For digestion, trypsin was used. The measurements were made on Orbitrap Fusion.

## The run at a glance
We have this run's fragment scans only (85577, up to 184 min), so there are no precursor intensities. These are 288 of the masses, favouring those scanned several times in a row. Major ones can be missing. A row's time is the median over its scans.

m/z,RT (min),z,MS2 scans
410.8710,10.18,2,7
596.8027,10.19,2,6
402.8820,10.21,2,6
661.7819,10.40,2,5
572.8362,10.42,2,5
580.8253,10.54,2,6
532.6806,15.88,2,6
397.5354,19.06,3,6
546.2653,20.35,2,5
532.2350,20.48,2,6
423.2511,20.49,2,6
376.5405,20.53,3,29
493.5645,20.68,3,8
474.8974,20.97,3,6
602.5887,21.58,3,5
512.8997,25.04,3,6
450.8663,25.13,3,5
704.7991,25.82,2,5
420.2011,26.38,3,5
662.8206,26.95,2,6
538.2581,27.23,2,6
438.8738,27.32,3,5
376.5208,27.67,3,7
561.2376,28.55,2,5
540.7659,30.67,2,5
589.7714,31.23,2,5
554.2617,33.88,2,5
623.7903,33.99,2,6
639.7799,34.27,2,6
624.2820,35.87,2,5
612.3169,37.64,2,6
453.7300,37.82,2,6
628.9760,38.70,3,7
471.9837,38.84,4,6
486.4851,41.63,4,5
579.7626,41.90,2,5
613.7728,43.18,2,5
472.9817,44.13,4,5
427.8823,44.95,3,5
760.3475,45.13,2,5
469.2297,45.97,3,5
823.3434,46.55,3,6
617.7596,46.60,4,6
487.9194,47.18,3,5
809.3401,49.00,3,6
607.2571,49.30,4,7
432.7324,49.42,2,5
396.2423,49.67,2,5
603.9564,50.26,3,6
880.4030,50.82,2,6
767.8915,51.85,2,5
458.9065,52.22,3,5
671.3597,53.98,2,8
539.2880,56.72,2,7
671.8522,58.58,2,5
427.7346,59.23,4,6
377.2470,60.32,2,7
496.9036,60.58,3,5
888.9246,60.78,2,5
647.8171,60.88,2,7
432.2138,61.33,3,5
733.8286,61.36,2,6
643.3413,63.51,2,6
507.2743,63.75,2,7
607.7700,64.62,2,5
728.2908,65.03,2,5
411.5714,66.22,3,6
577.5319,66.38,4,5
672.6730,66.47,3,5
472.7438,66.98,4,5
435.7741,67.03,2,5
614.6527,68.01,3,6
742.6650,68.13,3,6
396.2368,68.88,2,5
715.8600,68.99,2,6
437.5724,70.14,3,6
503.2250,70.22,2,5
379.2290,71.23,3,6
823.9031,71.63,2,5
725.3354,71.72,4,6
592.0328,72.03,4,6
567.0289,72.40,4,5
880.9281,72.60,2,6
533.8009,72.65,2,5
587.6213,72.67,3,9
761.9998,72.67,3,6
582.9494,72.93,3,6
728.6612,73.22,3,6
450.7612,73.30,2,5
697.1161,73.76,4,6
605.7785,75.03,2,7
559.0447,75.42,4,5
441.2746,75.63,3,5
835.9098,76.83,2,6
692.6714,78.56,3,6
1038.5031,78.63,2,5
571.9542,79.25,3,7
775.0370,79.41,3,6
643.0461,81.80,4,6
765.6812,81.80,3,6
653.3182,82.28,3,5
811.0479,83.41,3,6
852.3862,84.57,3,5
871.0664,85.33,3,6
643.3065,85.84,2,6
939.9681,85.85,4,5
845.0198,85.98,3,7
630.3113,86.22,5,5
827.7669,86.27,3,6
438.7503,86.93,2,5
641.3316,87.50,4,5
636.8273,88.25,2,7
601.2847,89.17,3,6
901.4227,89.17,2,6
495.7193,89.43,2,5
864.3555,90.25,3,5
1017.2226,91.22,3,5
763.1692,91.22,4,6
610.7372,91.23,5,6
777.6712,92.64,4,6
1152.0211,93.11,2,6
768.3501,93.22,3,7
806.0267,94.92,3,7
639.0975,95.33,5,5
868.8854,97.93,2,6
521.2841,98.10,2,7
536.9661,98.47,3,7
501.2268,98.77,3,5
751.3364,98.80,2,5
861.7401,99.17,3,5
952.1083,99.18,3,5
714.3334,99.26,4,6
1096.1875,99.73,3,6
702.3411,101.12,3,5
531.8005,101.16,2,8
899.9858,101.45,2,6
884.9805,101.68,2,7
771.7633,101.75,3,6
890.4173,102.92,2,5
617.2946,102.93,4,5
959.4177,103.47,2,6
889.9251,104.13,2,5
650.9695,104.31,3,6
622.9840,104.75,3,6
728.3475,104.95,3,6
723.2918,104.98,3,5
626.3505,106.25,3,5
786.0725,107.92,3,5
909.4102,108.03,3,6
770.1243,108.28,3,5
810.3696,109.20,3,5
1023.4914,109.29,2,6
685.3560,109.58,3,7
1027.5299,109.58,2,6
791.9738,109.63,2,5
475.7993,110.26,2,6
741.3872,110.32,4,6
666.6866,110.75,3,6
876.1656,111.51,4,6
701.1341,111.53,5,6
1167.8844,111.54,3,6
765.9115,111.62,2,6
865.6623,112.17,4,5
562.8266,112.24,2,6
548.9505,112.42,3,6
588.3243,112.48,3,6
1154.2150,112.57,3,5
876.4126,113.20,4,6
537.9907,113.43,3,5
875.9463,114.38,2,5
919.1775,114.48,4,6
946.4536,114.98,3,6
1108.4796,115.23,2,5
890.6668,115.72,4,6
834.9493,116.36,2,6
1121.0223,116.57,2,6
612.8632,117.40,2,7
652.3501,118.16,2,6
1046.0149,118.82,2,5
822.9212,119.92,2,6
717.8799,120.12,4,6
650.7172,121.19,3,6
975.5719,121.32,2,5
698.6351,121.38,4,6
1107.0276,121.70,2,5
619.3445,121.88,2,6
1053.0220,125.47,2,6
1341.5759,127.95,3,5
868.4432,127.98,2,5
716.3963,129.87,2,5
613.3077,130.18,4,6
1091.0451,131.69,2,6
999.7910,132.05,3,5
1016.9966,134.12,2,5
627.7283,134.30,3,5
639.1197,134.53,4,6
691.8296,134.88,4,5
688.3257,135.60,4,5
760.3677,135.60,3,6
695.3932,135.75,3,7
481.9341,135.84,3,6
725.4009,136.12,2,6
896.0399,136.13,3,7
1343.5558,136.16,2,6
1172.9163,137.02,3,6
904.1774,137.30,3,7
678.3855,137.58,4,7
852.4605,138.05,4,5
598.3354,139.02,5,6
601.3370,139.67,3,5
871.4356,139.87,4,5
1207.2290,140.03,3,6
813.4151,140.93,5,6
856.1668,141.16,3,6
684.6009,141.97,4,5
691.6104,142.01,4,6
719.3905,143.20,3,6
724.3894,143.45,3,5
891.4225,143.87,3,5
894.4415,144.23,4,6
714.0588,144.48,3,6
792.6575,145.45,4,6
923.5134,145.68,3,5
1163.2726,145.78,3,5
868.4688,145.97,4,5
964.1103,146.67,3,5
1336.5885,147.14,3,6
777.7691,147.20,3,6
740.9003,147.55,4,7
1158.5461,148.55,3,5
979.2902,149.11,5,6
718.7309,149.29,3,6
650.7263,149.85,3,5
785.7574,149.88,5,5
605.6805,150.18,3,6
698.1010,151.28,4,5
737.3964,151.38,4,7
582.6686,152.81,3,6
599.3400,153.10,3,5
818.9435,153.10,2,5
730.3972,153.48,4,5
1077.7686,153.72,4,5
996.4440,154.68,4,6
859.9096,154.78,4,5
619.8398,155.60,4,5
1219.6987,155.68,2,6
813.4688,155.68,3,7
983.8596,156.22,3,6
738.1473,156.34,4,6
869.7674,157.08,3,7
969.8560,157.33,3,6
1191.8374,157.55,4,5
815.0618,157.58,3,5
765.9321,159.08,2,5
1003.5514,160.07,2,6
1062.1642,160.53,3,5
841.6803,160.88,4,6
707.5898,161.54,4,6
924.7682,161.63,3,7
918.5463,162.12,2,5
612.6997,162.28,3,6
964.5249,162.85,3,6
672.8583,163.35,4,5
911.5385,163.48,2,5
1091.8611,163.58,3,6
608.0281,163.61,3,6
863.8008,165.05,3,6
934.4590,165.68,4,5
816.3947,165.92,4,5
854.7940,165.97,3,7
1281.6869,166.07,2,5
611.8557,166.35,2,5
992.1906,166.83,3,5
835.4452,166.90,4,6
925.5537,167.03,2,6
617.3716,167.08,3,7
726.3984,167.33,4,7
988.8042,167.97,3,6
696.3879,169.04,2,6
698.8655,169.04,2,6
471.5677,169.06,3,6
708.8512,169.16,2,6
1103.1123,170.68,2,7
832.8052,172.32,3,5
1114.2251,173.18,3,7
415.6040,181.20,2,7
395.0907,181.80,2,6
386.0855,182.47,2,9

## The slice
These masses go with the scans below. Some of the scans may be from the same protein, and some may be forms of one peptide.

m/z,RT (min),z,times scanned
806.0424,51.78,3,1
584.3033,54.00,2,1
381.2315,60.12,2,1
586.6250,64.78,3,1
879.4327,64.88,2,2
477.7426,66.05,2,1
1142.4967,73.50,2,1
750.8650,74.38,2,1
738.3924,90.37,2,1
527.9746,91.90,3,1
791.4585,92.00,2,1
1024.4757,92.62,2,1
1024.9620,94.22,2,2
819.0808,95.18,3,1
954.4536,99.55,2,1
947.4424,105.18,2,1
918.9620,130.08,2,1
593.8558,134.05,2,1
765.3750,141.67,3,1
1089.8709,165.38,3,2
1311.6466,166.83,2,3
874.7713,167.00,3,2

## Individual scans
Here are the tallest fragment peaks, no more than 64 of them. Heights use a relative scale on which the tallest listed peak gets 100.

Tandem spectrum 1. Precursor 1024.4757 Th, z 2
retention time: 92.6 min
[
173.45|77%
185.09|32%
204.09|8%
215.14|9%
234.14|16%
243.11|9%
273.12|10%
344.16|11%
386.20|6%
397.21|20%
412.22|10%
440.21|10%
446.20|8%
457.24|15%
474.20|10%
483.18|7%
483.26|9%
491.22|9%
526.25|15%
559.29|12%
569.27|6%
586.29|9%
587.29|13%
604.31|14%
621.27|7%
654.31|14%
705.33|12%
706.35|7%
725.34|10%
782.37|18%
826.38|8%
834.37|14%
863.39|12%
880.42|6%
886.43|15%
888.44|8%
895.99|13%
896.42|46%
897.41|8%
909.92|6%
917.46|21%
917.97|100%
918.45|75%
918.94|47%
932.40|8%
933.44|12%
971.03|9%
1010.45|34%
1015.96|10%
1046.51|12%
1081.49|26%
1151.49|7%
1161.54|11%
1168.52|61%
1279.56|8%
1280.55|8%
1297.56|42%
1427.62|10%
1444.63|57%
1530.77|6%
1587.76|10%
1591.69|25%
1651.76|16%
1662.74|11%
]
Labelled peaks:
y2: 234.14
y3: 397.21
y4: 526.25
y5: 654.31
y6: 725.34
y7: 782.37
y8: 896.42
y9: 1010.45
y10: 1081.49
y11: 1168.52
y12: 1297.56
y13: 1444.63
y14: 1591.69
y15: 1662.74
b2: 215.14
b4: 386.20
b5: 457.24
b6: 604.31
b8: 880.42
y11-NH3: 1151.49
y12-H2O: 1279.56
y12-NH3: 1280.55
y13-NH3: 1427.62
b5-NH3: 440.21
b6-H2O: 586.29
b6-NH3: 587.29
b8-NH3: 863.39
precursor-NH3^2: 1015.96
internal GNA: 243.11
internal TGN: 273.12
internal TGNA: 344.16
Proposed peptide: LTGNAFFESANNGAQEYSK (very strong, 99%)

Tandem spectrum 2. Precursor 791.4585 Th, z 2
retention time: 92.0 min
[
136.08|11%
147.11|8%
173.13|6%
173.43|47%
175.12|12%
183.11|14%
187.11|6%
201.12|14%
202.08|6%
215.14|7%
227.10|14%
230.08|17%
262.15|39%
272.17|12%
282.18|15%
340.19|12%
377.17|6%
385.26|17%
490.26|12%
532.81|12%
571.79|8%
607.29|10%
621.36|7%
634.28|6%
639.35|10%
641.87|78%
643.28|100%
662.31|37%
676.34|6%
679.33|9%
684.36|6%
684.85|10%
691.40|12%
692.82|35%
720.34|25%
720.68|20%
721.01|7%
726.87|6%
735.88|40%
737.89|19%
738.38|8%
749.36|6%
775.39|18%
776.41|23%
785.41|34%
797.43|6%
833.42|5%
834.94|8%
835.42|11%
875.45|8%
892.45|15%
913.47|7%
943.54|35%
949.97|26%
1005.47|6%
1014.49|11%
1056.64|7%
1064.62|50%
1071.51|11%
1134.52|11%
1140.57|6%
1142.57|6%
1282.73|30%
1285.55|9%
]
Labelled peaks:
y1: 147.11
y8: 943.54
y9: 1056.64
y11: 1282.73
y11^2: 641.87
y12^2: 691.40
b2: 201.12
b2-H2O: 183.11
b3-H2O: 282.18
b6-H2O: 621.36
a2: 173.13
internal PEI: 340.19
Proposed peptide: VTVPEIPDKEILTK (strong, 90%)
Further peaks fit a co-eluting peptide: NDNEDDVVSQLTQHHYSITR [z=3] - y1 175.12, b2 230.08, y5 639.35, y6 776.41, y7 913.47, y9 1142.57

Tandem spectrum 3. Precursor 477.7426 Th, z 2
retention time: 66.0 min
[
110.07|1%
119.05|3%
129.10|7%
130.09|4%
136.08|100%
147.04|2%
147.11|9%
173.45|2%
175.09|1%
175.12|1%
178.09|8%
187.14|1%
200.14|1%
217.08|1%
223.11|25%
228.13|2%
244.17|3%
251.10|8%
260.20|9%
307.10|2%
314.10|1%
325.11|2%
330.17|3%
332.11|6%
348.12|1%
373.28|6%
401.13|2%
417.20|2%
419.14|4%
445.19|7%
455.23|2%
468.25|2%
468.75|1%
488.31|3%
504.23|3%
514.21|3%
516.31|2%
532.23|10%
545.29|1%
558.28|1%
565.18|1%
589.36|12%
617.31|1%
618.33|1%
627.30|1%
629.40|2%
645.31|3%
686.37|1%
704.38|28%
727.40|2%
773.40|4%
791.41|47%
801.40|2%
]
Labelled peaks:
y1: 147.11
y2: 260.20
y3: 373.28
y4: 488.31
y5: 589.36
y6: 704.38
y7: 791.41
b2: 251.10
y1-H2O: 129.10
y1-NH3: 130.09
y6-H2O: 686.37
y7-H2O: 773.40
b3-H2O: 348.12
a2: 223.11
internal DT: 217.08
internal DTD-H2O: 314.10
internal TDL: 330.17
internal DTD: 332.11
internal SDTD: 419.14
internal DTDL: 445.19
Imm-Y: 136.08
Proposed peptide: YSDTDLIK (very strong, 99%)

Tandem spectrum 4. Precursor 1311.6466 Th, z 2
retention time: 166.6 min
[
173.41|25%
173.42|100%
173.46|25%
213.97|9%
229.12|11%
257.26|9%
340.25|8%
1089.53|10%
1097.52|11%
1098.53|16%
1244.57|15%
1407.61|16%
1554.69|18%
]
Labelled peaks:
y10: 1244.57
y11: 1407.61
y12: 1554.69
y18^2: 1097.52
b2: 229.12
Proposed peptide: EVLSPITQSLFYFTEDEFIESK (weak, 60%); anything else (weak, 40%)

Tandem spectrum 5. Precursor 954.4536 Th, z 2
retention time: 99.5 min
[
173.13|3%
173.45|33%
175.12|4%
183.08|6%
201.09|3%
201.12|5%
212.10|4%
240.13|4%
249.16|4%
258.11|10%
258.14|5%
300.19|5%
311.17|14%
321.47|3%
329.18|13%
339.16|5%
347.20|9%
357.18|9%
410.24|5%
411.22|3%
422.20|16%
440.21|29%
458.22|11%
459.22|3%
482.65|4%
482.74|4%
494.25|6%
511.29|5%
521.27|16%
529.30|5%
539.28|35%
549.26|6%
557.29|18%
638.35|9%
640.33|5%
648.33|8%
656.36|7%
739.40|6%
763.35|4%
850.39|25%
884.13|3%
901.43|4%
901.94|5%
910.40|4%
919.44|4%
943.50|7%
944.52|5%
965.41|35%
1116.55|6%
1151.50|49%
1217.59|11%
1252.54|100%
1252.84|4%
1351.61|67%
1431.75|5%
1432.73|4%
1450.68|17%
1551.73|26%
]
Labelled peaks:
y1: 175.12
y3: 347.20
y5: 549.26
y6: 648.33
y7: 763.35
y8: 850.39
y9: 965.41
y10: 1151.50
y11: 1252.54
y12: 1351.61
y13: 1450.68
y14: 1551.73
b2: 201.09
b3: 258.11
b4: 357.18
b5: 458.22
b6: 557.29
b7: 656.36
b2-H2O: 183.08
b4-H2O: 339.16
b5-H2O: 440.21
b6-H2O: 539.28
b7-H2O: 638.35
b8-H2O: 739.40
a4: 329.18
internal VT-CO: 173.13
internal VT: 201.12
internal GVT-H2O: 240.13
internal GVT: 258.14
internal VTV: 300.19
Proposed peptide: EAGVTVVTWDSDVSDTAR (very strong, 99%)

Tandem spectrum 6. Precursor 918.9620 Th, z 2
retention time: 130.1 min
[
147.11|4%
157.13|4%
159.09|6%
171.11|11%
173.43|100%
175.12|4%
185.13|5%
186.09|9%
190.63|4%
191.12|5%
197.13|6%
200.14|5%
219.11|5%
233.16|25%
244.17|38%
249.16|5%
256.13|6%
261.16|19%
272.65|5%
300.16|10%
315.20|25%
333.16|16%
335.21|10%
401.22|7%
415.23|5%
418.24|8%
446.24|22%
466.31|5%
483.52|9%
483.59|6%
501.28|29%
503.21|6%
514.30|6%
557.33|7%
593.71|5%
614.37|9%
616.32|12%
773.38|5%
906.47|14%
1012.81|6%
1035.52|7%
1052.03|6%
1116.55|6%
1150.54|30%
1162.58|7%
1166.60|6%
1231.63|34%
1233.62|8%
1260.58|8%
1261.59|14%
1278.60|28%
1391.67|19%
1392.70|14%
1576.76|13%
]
Labelled peaks:
y1: 147.11
y2: 244.17
y3: 315.20
y4: 501.28
y5: 614.37
y7: 906.47
y8: 1035.52
y9: 1150.54
y10: 1278.60
y11: 1391.67
y13: 1576.76
b2: 261.16
b4: 446.24
y10-H2O: 1260.58
y10-NH3: 1261.59
a2: 233.16
a4: 418.24
internal GQ: 186.09
internal FGQ: 333.16
Imm-W: 159.09
Proposed peptide: IFGQLQDEYEIWAPK (very strong, 99%)

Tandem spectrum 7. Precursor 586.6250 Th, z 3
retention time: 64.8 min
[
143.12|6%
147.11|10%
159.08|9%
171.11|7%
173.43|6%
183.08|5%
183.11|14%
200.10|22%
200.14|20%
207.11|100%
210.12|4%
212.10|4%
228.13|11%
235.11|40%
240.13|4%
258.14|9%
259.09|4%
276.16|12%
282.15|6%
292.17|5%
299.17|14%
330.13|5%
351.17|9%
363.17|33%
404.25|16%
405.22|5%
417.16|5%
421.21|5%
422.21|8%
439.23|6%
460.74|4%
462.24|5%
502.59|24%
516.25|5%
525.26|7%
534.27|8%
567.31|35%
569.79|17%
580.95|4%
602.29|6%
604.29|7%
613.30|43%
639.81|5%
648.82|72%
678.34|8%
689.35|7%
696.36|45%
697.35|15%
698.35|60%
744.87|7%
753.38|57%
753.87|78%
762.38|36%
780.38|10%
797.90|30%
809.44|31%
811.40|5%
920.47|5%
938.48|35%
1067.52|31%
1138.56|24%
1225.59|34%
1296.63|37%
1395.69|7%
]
Labelled peaks:
y1: 147.11
y2: 276.16
y3: 404.25
y4: 567.31
y5: 696.36
y6: 809.44
y6^2: 405.22
y7: 938.48
y8: 1067.52
y8^2: 534.27
y9: 1138.56
y9^2: 569.79
y10: 1225.59
y10^2: 613.30
y11: 1296.63
y11^2: 648.82
y12: 1395.69
y12^2: 698.35
y13^2: 762.38
y14^2: 797.90
b2: 235.11
b3: 363.17
b4: 462.24
y2-H2O: 258.14
y5-H2O: 678.34
y7-H2O: 920.47
y7-H2O^2: 460.74
y8-H2O^2: 525.26
y10-H2O^2: 604.29
y11-H2O^2: 639.81
y12-H2O^2: 689.35
y13-H2O^2: 753.38
y13-NH3^2: 753.87
b6-H2O: 602.29
a2: 207.11
precursor-NH3^3: 580.95
internal VA-CO: 143.12
internal AS: 159.08
internal VA: 171.11
internal AQ: 200.10
internal QV-CO: 200.14
internal QV: 228.13
internal EE: 259.09
internal YK: 292.17
internal AQV: 299.17
internal AEE: 330.13
internal SAEE: 417.16
internal EYK: 421.21
Proposed peptide: YAQVASAEEIEYKEK (very strong, 99%)

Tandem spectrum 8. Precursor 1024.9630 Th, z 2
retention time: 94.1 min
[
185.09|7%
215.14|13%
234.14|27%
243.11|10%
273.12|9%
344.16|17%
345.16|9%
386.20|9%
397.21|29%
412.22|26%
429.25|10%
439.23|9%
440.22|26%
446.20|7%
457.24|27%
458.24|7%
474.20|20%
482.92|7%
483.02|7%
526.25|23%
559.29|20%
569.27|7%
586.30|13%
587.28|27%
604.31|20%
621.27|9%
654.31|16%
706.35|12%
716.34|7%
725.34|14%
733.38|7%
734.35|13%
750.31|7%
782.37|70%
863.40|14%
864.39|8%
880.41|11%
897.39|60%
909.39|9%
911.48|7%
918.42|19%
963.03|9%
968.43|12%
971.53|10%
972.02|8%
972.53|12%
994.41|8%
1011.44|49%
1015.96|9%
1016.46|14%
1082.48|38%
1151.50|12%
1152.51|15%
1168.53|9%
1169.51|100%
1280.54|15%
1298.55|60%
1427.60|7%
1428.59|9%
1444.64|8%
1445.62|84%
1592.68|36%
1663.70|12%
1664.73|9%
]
Against scan 1, this peptide measures about 0.97 Da heavier. The peaks in common include scan 1's b5, b6, y2, y3, y4, y5, y6 and y7. Moved by the same mass: that scan's y8 to 897.39, y9 to 1011.44, y10 to 1082.48, y11 to 1169.51, y12 to 1298.55.
Labelled peaks:
y2: 234.14
y3: 397.21
y4: 526.25
y5: 654.31
y6: 725.34
y7: 782.37
y8: 897.39
y9: 1011.44
y10: 1082.48
y11: 1169.51
y12: 1298.55
y13: 1445.62
y14: 1592.68
y18^2: 968.43
b2: 215.14
b4: 386.20
b5: 457.24
b6: 604.31
y9-NH3: 994.41
y11-H2O: 1151.50
y12-H2O: 1280.54
y13-H2O: 1427.60
y13-NH3: 1428.59
y17-NH3^2: 909.39
b5-H2O: 439.23
b5-NH3: 440.22
b6-H2O: 586.30
b6-NH3: 587.28
b7-NH3: 734.35
b8-NH3: 863.40
a5: 429.25
precursor-H2O^2: 1015.96
precursor-NH3^2: 1016.46
internal GNA: 243.11
internal TGN: 273.12
internal TGNA: 344.16
y11-H2O 13C: 1152.51
Proposed peptide: LTGNAFFESANN(+0.98)GAQEYSK (very strong, 99%)

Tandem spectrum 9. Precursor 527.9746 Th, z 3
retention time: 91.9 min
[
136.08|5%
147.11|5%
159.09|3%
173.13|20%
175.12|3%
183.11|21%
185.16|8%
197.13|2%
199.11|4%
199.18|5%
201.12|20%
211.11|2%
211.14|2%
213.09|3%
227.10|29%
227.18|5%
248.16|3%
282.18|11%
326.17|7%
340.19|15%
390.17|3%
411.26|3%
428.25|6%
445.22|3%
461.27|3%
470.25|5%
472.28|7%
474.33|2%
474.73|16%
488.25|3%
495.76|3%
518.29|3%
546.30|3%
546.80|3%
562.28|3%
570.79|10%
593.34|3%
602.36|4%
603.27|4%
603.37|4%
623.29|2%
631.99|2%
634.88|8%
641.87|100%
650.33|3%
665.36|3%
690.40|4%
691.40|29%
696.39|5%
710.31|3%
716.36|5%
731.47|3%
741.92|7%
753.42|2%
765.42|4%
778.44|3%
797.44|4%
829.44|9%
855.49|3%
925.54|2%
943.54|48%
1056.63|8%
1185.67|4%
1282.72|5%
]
The same neutral mass as scan 2, at another charge and at about the same time. Recurring here: that scan's b2, y1, y8, y9, y11, y11^2 and y12^2.
Labelled peaks:
y1: 147.11
y2: 248.16
y4: 474.33
y5: 603.37
y6: 731.47
y8: 943.54
y8^2: 472.28
y9: 1056.63
y10: 1185.67
y10^2: 593.34
y11: 1282.72
y11^2: 641.87
y11^3: 428.25
y12^2: 691.40
y12^3: 461.27
y13^2: 741.92
b2: 201.12
y8-H2O: 925.54
b2-H2O: 183.11
b3-H2O: 282.18
a2: 173.13
internal VP: 197.13
internal PE-CO: 199.11
internal IP: 211.14
internal PD: 213.09
internal PE: 227.10
internal VPE: 326.17
internal PEI: 340.19
internal PDKEIL: 696.39
Proposed peptide: VTVPEIPDKEILTK (very strong, 99%)
Further peaks fit a co-eluting peptide: ILLLDEPSR [z=2] - y1 175.12, b2 227.18, y4 488.25, y5 603.27, y6 716.36, y7 829.44

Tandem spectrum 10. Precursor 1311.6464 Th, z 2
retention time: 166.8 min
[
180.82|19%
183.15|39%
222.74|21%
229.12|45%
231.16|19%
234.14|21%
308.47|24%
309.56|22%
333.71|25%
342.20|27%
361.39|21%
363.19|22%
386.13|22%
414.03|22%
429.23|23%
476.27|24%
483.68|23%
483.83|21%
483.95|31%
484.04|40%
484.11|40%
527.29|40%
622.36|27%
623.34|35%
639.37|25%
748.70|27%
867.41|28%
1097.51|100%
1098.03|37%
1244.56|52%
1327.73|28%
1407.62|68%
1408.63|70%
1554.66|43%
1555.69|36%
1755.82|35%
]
Labelled peaks:
y2: 234.14
y3: 363.19
y4: 476.27
y5: 623.34
y7: 867.41
y9: 1097.51
y10: 1244.56
y11: 1407.62
b2: 229.12
b3: 342.20
b4: 429.23
b6: 639.37
Proposed peptide: EVLSPITQSLFYFTEDEFIESK (very strong, 99%)

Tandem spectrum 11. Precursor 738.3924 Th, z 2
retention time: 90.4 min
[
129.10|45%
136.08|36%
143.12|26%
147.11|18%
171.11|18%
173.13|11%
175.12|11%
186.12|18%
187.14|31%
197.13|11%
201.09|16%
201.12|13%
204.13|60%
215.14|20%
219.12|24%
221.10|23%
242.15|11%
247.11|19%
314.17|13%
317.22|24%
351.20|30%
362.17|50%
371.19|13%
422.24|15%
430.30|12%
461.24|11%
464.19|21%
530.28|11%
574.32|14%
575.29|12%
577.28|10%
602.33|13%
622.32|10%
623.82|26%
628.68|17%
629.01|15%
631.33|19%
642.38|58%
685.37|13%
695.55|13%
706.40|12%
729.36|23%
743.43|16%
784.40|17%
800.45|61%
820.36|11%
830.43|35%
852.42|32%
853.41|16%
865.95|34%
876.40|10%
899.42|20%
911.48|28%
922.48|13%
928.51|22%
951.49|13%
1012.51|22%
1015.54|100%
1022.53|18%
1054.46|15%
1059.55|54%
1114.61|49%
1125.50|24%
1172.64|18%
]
Labelled peaks:
y1: 147.11
y2: 204.13
y3: 317.22
y4: 430.30
y6: 642.38
y7: 743.43
y8: 800.45
y9: 928.51
y10: 1015.54
y11: 1114.61
y12^2: 631.33
b2: 215.14
b3: 362.17
b4: 461.24
y1-H2O: 129.10
y2-H2O: 186.12
y9-NH3: 911.48
y12-H2O^2: 622.32
b2-H2O: 197.13
a2: 187.14
precursor-CH4SO^2: 706.40
internal LG-CO: 143.12
internal LG: 171.11
internal M(+15.99)V-CO: 219.12
internal M(+15.99)V: 247.11
Proposed peptide: TLM(+15.99)VSQGTPDLLGK (very strong, 99%)

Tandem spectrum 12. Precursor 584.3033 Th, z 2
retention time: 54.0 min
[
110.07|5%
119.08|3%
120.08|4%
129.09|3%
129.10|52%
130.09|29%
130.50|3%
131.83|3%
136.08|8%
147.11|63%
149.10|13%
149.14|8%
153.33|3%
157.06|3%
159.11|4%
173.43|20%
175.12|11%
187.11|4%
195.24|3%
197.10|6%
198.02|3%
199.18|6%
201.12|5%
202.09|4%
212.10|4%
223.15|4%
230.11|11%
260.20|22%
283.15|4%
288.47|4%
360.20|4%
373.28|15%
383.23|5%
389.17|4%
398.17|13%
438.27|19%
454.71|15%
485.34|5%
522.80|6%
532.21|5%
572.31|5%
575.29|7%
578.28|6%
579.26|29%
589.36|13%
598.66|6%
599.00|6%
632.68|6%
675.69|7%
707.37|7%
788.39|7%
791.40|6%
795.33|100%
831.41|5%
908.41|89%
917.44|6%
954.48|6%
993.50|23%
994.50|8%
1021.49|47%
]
Compared with scan 3, this peptide measures about 213.12 Da heavier. The peaks in common include scan 3's y1, y2, y3 and y5.
Labelled peaks:
y1: 147.11
y2: 260.20
y3: 373.28
y5: 589.36
y8: 954.48
b5: 579.26
b7: 795.33
b7^2: 398.17
b8: 908.41
b8^2: 454.71
b9: 1021.49
y1-H2O: 129.10
y1-NH3: 130.09
b2-NH3: 197.10
b7-H2O^2: 389.17
a9: 993.50
precursor-H2O^2: 575.29
Imm-Y: 136.08
Proposed peptide: GRYSDTDLIK (very strong, 99%)

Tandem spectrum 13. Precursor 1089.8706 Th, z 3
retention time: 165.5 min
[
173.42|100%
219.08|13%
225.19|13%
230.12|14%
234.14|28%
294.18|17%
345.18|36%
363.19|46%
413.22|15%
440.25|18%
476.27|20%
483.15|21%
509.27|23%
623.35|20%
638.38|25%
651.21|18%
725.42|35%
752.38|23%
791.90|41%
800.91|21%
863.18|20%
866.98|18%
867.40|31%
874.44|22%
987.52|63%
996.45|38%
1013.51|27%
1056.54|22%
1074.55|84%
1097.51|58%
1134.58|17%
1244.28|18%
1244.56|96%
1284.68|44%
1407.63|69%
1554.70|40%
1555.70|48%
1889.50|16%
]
Compared with scan 10, this peptide measures about 645.31 Da heavier. Recurring here: that scan's y2, y3, y4, y5, y7, y9, y10 and y11. Shifted by that mass: that scan's b2 to 874.44 (b8 here), b3 to 987.52 (b9 here), b4 to 1074.55 (b10 here), b6 to 1284.68 (b12 here).
Labelled peaks:
y2: 234.14
y3: 363.19
y4: 476.27
y5: 623.35
y6: 752.38
y7: 867.40
y8: 996.45
y9: 1097.51
y10: 1244.56
y11: 1407.63
y12: 1554.70
b8: 874.44
b9: 987.52
b10: 1074.55
b12: 1284.68
b15^2: 800.91
y3-H2O: 345.18
b10-H2O: 1056.54
b15-H2O^2: 791.90
internal TQ: 230.12
internal PITQ: 440.25
y12 13C: 1555.70
Proposed peptide: SDFPAKEVLSPITQSLFYFTEDEFIESK (very strong, 99%)

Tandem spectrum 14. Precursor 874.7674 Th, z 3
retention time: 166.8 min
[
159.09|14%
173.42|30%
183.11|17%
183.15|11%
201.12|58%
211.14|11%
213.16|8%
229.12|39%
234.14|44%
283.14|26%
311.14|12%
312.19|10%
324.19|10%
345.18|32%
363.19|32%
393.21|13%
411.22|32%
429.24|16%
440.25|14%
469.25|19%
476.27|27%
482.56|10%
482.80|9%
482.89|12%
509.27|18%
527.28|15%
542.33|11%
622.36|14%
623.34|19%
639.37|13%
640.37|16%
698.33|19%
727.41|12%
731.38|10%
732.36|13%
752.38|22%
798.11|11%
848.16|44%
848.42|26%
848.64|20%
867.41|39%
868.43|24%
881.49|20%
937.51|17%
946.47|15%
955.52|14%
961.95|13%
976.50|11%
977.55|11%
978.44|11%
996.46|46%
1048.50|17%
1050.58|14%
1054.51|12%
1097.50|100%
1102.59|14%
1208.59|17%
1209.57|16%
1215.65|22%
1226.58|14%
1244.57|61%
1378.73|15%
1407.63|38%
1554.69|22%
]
The same neutral mass as scan 10, at another charge and at about the same time. The peaks in common include scan 10's y2, y3, y4, y5, y7, y9, y10 and y11.
Labelled peaks:
y2: 234.14
y3: 363.19
y4: 476.27
y5: 623.34
y6: 752.38
y7: 867.41
y8: 996.46
y9: 1097.50
y10: 1244.57
y11: 1407.63
y12: 1554.69
b2: 229.12
b4: 429.24
b6: 639.37
b9: 955.52
b11: 1215.65
b12: 1378.73
y3-H2O: 345.18
y8-H2O: 978.44
y10-H2O: 1226.58
b3-H2O: 324.19
b4-H2O: 411.22
b9-H2O: 937.51
b10-H2O: 1050.58
a2: 201.12
internal PI-CO: 183.15
internal PI: 211.14
internal VL: 213.16
internal FY-CO: 283.14
internal FY: 311.14
internal PIT: 312.19
internal PITQ: 440.25
internal PITQS: 527.28
internal PITQSL: 640.37
Proposed peptide: EVLSPITQSLFYFTEDEFIESK (very strong, 99%)

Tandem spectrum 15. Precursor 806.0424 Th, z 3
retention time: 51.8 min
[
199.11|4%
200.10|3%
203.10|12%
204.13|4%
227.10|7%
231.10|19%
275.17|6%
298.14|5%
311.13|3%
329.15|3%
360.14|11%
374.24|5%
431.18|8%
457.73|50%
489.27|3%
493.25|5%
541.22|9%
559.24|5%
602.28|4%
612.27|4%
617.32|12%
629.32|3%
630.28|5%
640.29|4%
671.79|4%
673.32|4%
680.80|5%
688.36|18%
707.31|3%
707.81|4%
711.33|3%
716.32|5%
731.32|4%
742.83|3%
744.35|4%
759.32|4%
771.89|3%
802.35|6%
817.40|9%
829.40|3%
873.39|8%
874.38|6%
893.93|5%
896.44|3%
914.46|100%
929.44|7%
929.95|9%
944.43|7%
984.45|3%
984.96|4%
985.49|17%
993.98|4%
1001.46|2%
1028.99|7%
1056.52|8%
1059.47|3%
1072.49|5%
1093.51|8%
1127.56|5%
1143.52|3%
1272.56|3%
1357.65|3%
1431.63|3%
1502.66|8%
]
Labelled peaks:
y2: 204.13
y3: 275.17
y4: 374.24
y5: 489.27
y7: 617.32
y8: 688.36
y9: 817.40
y10: 914.46
y10^2: 457.73
y11: 985.49
y11^2: 493.25
y12: 1056.52
y13: 1127.56
y15: 1357.65
y17^2: 771.89
y19^2: 893.93
y20^2: 929.44
y22^2: 1028.99
y23^2: 1093.51
b2: 231.10
b3: 360.14
b4: 431.18
b5: 559.24
b6: 630.28
b7: 759.32
b10: 1059.47
b13^2: 680.80
b14: 1431.63
b14^2: 716.32
b15: 1502.66
y10-H2O: 896.44
y21-NH3^2: 984.96
b5-H2O: 541.22
b13-H2O^2: 671.79
b14-H2O^2: 707.31
b14-NH3^2: 707.81
b15-H2O^2: 742.83
a2: 203.10
a6: 602.28
a7: 731.32
internal PE-CO: 199.11
internal AQ: 200.10
internal PE: 227.10
internal APE: 298.14
internal EAQ-H2O: 311.13
internal EAQ: 329.15
y20^2 13C: 929.95
Proposed peptide: TEEAQAEDGKTEAAAPEAGADVAGK (very strong, 99%)

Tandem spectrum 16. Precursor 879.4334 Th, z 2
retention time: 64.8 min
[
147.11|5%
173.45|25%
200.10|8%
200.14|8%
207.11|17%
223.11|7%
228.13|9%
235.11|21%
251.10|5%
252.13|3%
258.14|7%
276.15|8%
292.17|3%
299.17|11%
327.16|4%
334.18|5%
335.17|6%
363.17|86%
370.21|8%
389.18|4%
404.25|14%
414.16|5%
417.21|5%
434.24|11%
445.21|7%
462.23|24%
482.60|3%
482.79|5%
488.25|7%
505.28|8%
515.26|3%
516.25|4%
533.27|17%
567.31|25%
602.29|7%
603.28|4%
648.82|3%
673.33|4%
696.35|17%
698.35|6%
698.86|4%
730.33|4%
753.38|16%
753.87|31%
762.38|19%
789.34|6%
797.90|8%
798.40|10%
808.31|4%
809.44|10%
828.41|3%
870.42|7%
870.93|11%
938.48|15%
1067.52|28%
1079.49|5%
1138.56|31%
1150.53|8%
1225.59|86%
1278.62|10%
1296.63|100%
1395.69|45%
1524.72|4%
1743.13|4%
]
The same neutral mass as scan 7, at another charge and at about the same time. The peaks in common include scan 7's y9, y10, y11, y11^2, y12, y12^2, y13^2 and y14^2.
Labelled peaks:
y1: 147.11
y2: 276.15
y3: 404.25
y4: 567.31
y5: 696.35
y6: 809.44
y7: 938.48
y8: 1067.52
y9: 1138.56
y10: 1225.59
y11: 1296.63
y11^2: 648.82
y12: 1395.69
y12^2: 698.35
y13^2: 762.38
y14^2: 797.90
b2: 235.11
b3: 363.17
b4: 462.23
b5: 533.27
y2-H2O: 258.14
y11-H2O: 1278.62
y13-H2O^2: 753.38
y13-NH3^2: 753.87
b4-NH3: 445.21
b5-H2O: 515.26
b5-NH3: 516.25
b6-H2O: 602.29
b6-NH3: 603.28
b7-H2O: 673.33
a2: 207.11
a3: 335.17
a4: 434.24
a5: 505.28
precursor-H2O^2: 870.42
precursor-NH3^2: 870.93
internal AQ: 200.10
internal QV-CO: 200.14
internal QV: 228.13
internal YK: 292.17
internal AQV: 299.17
internal AQVA: 370.21
y14^2 13C: 798.40
Proposed peptide: YAQVASAEEIEYKEK (very strong, 99%)

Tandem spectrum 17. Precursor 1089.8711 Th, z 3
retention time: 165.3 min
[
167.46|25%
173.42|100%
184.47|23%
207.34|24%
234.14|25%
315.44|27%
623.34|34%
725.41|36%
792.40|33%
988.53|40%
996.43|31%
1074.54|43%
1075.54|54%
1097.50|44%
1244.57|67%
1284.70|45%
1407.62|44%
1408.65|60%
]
Same precursor as scan 13 and at about the same time. Shared peaks include scan 13's b10, b12, y2, y5, y8, y9, y10 and y11.
Labelled peaks:
y2: 234.14
y5: 623.34
y8: 996.43
y9: 1097.50
y10: 1244.57
y11: 1407.62
b10: 1074.54
b12: 1284.70
b15-NH3^2: 792.40
b10 13C: 1075.54
Proposed peptide: SDFPAKEVLSPITQSLFYFTEDEFIESK (strong, 90%)

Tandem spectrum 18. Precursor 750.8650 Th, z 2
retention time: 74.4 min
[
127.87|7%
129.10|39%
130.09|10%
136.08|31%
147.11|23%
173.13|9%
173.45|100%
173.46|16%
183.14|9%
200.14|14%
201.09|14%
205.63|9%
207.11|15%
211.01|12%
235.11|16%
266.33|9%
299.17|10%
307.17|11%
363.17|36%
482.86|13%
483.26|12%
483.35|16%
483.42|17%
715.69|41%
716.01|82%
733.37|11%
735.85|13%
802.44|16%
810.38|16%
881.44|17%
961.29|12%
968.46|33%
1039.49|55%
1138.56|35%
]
Against scan 16, this peptide measures about 257.14 Da lighter. Recurring here: that scan's b2, b3 and y1. Moved by the same mass: scan 16's y8 to 810.38 (y6 here), y9 to 881.44 (y7 here), y10 to 968.46 (y8 here), y11 to 1039.49 (y9 here), y12 to 1138.56 (y10 here).
Labelled peaks:
y1: 147.11
y6: 810.38
y7: 881.44
y8: 968.46
y9: 1039.49
y10: 1138.56
b2: 235.11
b3: 363.17
y1-H2O: 129.10
y1-NH3: 130.09
a2: 207.11
internal AQV: 299.17
Imm-Y: 136.08
Proposed peptide: YAQVASAEEIEYK (very strong, 99%)

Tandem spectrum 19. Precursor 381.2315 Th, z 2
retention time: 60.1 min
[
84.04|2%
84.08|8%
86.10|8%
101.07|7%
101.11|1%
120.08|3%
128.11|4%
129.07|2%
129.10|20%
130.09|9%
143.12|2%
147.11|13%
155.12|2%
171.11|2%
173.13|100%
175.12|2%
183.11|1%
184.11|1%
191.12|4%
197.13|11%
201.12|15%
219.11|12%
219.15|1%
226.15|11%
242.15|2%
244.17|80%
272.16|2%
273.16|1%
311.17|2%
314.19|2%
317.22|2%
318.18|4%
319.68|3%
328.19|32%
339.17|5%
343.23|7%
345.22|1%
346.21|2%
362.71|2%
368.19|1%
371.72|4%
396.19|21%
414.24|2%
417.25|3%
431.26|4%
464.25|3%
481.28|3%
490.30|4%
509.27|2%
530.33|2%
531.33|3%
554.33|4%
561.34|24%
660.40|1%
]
Labelled peaks:
y1: 147.11
y2: 244.17
y3: 343.23
y4: 490.30
y5: 561.34
y6: 660.40
b2: 201.12
b3: 272.16
y1-H2O: 129.10
y1-NH3: 130.09
y2-H2O: 226.15
b2-H2O: 183.11
a2: 173.13
internal VA-CO: 143.12
internal VA: 171.11
internal AF-CO: 191.12
internal VP: 197.13
internal AF: 219.11
internal VAF: 318.18
Imm-K-NH3: 84.08
Imm-K: 101.11
Imm-F: 120.08
Proposed peptide: TVAFVPK (very strong, 99%)

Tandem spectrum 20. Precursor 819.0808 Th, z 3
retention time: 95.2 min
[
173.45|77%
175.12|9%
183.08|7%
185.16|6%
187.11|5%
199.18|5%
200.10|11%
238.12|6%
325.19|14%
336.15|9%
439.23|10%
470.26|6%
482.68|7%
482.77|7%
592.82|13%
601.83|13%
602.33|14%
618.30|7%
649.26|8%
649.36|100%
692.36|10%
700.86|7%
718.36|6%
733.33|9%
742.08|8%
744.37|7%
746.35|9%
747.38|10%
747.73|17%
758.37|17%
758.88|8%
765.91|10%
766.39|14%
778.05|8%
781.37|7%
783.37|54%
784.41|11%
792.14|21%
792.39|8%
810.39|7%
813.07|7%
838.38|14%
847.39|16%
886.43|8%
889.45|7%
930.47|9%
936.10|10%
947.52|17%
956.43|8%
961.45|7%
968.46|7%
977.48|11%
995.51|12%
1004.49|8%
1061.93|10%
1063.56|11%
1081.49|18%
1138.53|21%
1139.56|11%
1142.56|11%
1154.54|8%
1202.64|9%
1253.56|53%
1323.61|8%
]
Labelled peaks:
y1: 175.12
y3: 439.23
y5: 649.36
y5^2: 325.19
y8: 947.52
y11: 1202.64
y11^2: 601.83
b3: 336.15
b6: 692.36
b10: 1138.53
b11: 1253.56
b16^2: 847.39
y11-H2O^2: 592.82
b16-H2O^2: 838.38
precursor-H2O^3: 813.07
y11^2 13C: 602.33
Proposed peptide: TAYLSRPYADDPGTQGIPIYTR (strong, 90%)

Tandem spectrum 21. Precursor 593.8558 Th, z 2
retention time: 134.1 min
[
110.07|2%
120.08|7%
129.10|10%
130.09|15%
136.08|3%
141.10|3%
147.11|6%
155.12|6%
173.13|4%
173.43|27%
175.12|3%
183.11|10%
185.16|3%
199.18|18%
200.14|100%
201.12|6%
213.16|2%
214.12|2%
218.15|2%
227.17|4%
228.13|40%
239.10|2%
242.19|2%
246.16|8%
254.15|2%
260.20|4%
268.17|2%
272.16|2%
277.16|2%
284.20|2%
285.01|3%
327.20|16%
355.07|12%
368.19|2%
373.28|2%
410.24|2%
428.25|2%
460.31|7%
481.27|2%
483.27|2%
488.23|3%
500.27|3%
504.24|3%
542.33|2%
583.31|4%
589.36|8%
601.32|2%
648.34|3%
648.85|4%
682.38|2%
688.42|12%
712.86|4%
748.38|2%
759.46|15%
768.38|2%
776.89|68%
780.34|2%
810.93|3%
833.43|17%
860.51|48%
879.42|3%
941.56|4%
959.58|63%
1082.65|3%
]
Labelled peaks:
y1: 147.11
y2: 260.20
y3: 373.28
y4: 460.31
y5: 589.36
y6: 688.42
y7: 759.46
y8: 860.51
y9: 959.58
b2: 228.13
b3: 327.20
b4: 428.25
y1-H2O: 129.10
y1-NH3: 130.09
y2-H2O: 242.19
y9-H2O: 941.56
b4-H2O: 410.24
a2: 200.14
internal VT-CO: 173.13
internal VT-H2O: 183.11
internal IV-CO: 185.16
internal II-CO: 199.18
internal VT: 201.12
internal IV: 213.16
internal II: 227.17
internal VTA-H2O: 254.15
internal VTA: 272.16
Proposed peptide: NIVTAVESIIK (very strong, 99%)

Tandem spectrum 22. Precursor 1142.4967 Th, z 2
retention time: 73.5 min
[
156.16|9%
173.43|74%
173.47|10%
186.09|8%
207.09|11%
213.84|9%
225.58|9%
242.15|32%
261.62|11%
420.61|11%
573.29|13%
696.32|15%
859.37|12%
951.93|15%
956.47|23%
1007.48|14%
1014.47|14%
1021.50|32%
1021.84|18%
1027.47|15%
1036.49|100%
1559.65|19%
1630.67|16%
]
Labelled peaks: nothing assigned
Proposed peptide: unassigned

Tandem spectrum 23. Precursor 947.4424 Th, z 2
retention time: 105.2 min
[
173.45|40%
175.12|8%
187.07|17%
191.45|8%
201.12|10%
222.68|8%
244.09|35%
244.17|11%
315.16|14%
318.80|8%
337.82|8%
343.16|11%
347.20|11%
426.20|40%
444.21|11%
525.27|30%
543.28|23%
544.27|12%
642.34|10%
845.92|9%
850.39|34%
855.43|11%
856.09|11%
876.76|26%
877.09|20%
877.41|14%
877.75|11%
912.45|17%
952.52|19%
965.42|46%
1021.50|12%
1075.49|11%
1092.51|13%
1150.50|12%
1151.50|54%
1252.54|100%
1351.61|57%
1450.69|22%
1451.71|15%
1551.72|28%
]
Labelled peaks:
y1: 175.12
y3: 347.20
y8: 850.39
y9: 965.42
y10: 1151.50
y11: 1252.54
y12: 1351.61
y13: 1450.69
y14: 1551.72
b2: 187.07
b3: 244.09
b4: 343.16
b5: 444.21
b6: 543.28
b7: 642.34
b5-H2O: 426.20
b6-H2O: 525.27
a4: 315.16
internal VT: 201.12
Proposed peptide: DAGVTVVTWDSDVSDTAR (very strong, 99%)

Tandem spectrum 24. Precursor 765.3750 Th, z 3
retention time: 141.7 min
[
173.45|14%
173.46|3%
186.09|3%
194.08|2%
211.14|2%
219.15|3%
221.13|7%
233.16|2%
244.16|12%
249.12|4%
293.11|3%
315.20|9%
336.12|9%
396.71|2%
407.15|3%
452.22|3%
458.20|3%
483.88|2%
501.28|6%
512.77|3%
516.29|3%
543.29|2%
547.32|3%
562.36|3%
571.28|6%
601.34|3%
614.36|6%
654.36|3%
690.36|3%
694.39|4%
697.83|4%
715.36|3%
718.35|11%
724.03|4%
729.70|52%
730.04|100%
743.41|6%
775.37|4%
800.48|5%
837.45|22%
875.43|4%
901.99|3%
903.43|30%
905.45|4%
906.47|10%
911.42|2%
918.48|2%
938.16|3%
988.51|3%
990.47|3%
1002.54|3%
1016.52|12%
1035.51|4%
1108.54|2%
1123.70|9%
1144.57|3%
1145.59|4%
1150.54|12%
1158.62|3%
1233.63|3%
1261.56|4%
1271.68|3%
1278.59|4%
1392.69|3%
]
Compared with scan 6, this peptide measures about 457.19 Da heavier. The peaks in common include that scan's y2, y3, y4, y5, y7, y8, y9 and y10. Shifted by that mass: scan 6's b2 to 718.35 (b6 here), b4 to 903.43 (b8 here).
Labelled peaks:
y2: 244.16
y3: 315.20
y4: 501.28
y5: 614.36
y6: 743.41
y7: 906.47
y8: 1035.51
y9: 1150.54
y10: 1278.59
b4: 458.20
b5: 571.28
b6: 718.35
b7: 775.37
b8: 903.43
b8^2: 452.22
b9: 1016.52
b10: 1144.57
y10-NH3: 1261.56
a5: 543.29
a6: 690.36
a8: 875.43
Proposed peptide: DADRIFGQLQDEYEIWAPK (very strong, 99%)

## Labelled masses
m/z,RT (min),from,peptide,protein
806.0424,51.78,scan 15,TEEAQAEDGKTEAAAPEAGADVAGK,AI-2 transport system substrate-binding protein (A0ABV2FR61)
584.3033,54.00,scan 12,GRYSDTDLIK,asrA
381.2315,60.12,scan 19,TVAFVPK,AI-2 transport system substrate-binding protein (A0ABV2FR61)
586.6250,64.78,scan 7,YAQVASAEEIEYKEK,asrA
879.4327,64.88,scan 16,YAQVASAEEIEYKEK,asrA
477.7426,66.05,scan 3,YSDTDLIK,asrA
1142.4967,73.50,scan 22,no label,-
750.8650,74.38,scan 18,YAQVASAEEIEYK,asrA
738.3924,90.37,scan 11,TLM(+15.99)VSQGTPDLLGK,AI-2 transport system substrate-binding protein (A0ABV2FR61)
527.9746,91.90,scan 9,VTVPEIPDKEILTK,asrA
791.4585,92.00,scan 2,VTVPEIPDKEILTK,asrA
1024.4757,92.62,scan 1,LTGNAFFESANNGAQEYSK,AI-2 transport system substrate-binding protein (A0ABV2FR61)
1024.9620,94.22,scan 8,LTGNAFFESANN(+0.98)GAQEYSK,AI-2 transport system substrate-binding protein (A0ABV2FR61)
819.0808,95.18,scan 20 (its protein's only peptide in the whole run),TAYLSRPYADDPGTQGIPIYTR,Amidohydrolase family protein (C0CYU2) (rests on one peptide)
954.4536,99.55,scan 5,EAGVTVVTWDSDVSDTAR,AI-2 transport system substrate-binding protein (A0ABV2FR61)
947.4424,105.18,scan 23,DAGVTVVTWDSDVSDTAR,a variant or close relative of AI-2 transport system substrate-binding protein (A0ABV2FR61)
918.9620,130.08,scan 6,IFGQLQDEYEIWAPK,asrA
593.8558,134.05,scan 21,NIVTAVESIIK,cysteine-S-conjugate beta-lyase (A0ABV2G247)
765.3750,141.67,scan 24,DADRIFGQLQDEYEIWAPK,asrA
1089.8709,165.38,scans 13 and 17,SDFPAKEVLSPITQSLFYFTEDEFIESK,asrA
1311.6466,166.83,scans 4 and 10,EVLSPITQSLFYFTEDEFIESK,asrA
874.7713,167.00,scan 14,EVLSPITQSLFYFTEDEFIESK,asrA

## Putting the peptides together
- Scans 1, 5, 8, 11, 15, 19 and 23: 6 peptides of AI-2 transport system substrate-binding protein (ABID13_000123, A0ABV2FR61, Enterocloster citroniae) or of its close relatives.
- Scans 2, 3, 6, 7, 9, 10, 12, 13, 14, 16, 17, 18 and 24: 9 peptides of Anaerobic sulfite reductase subunit AsrA (asrA, A0ABV1DC28, Enterocloster hominis). These scans cover residues 9-27, 33-85 and 199-212 of its 348 residues. Scan 4 may belong here too.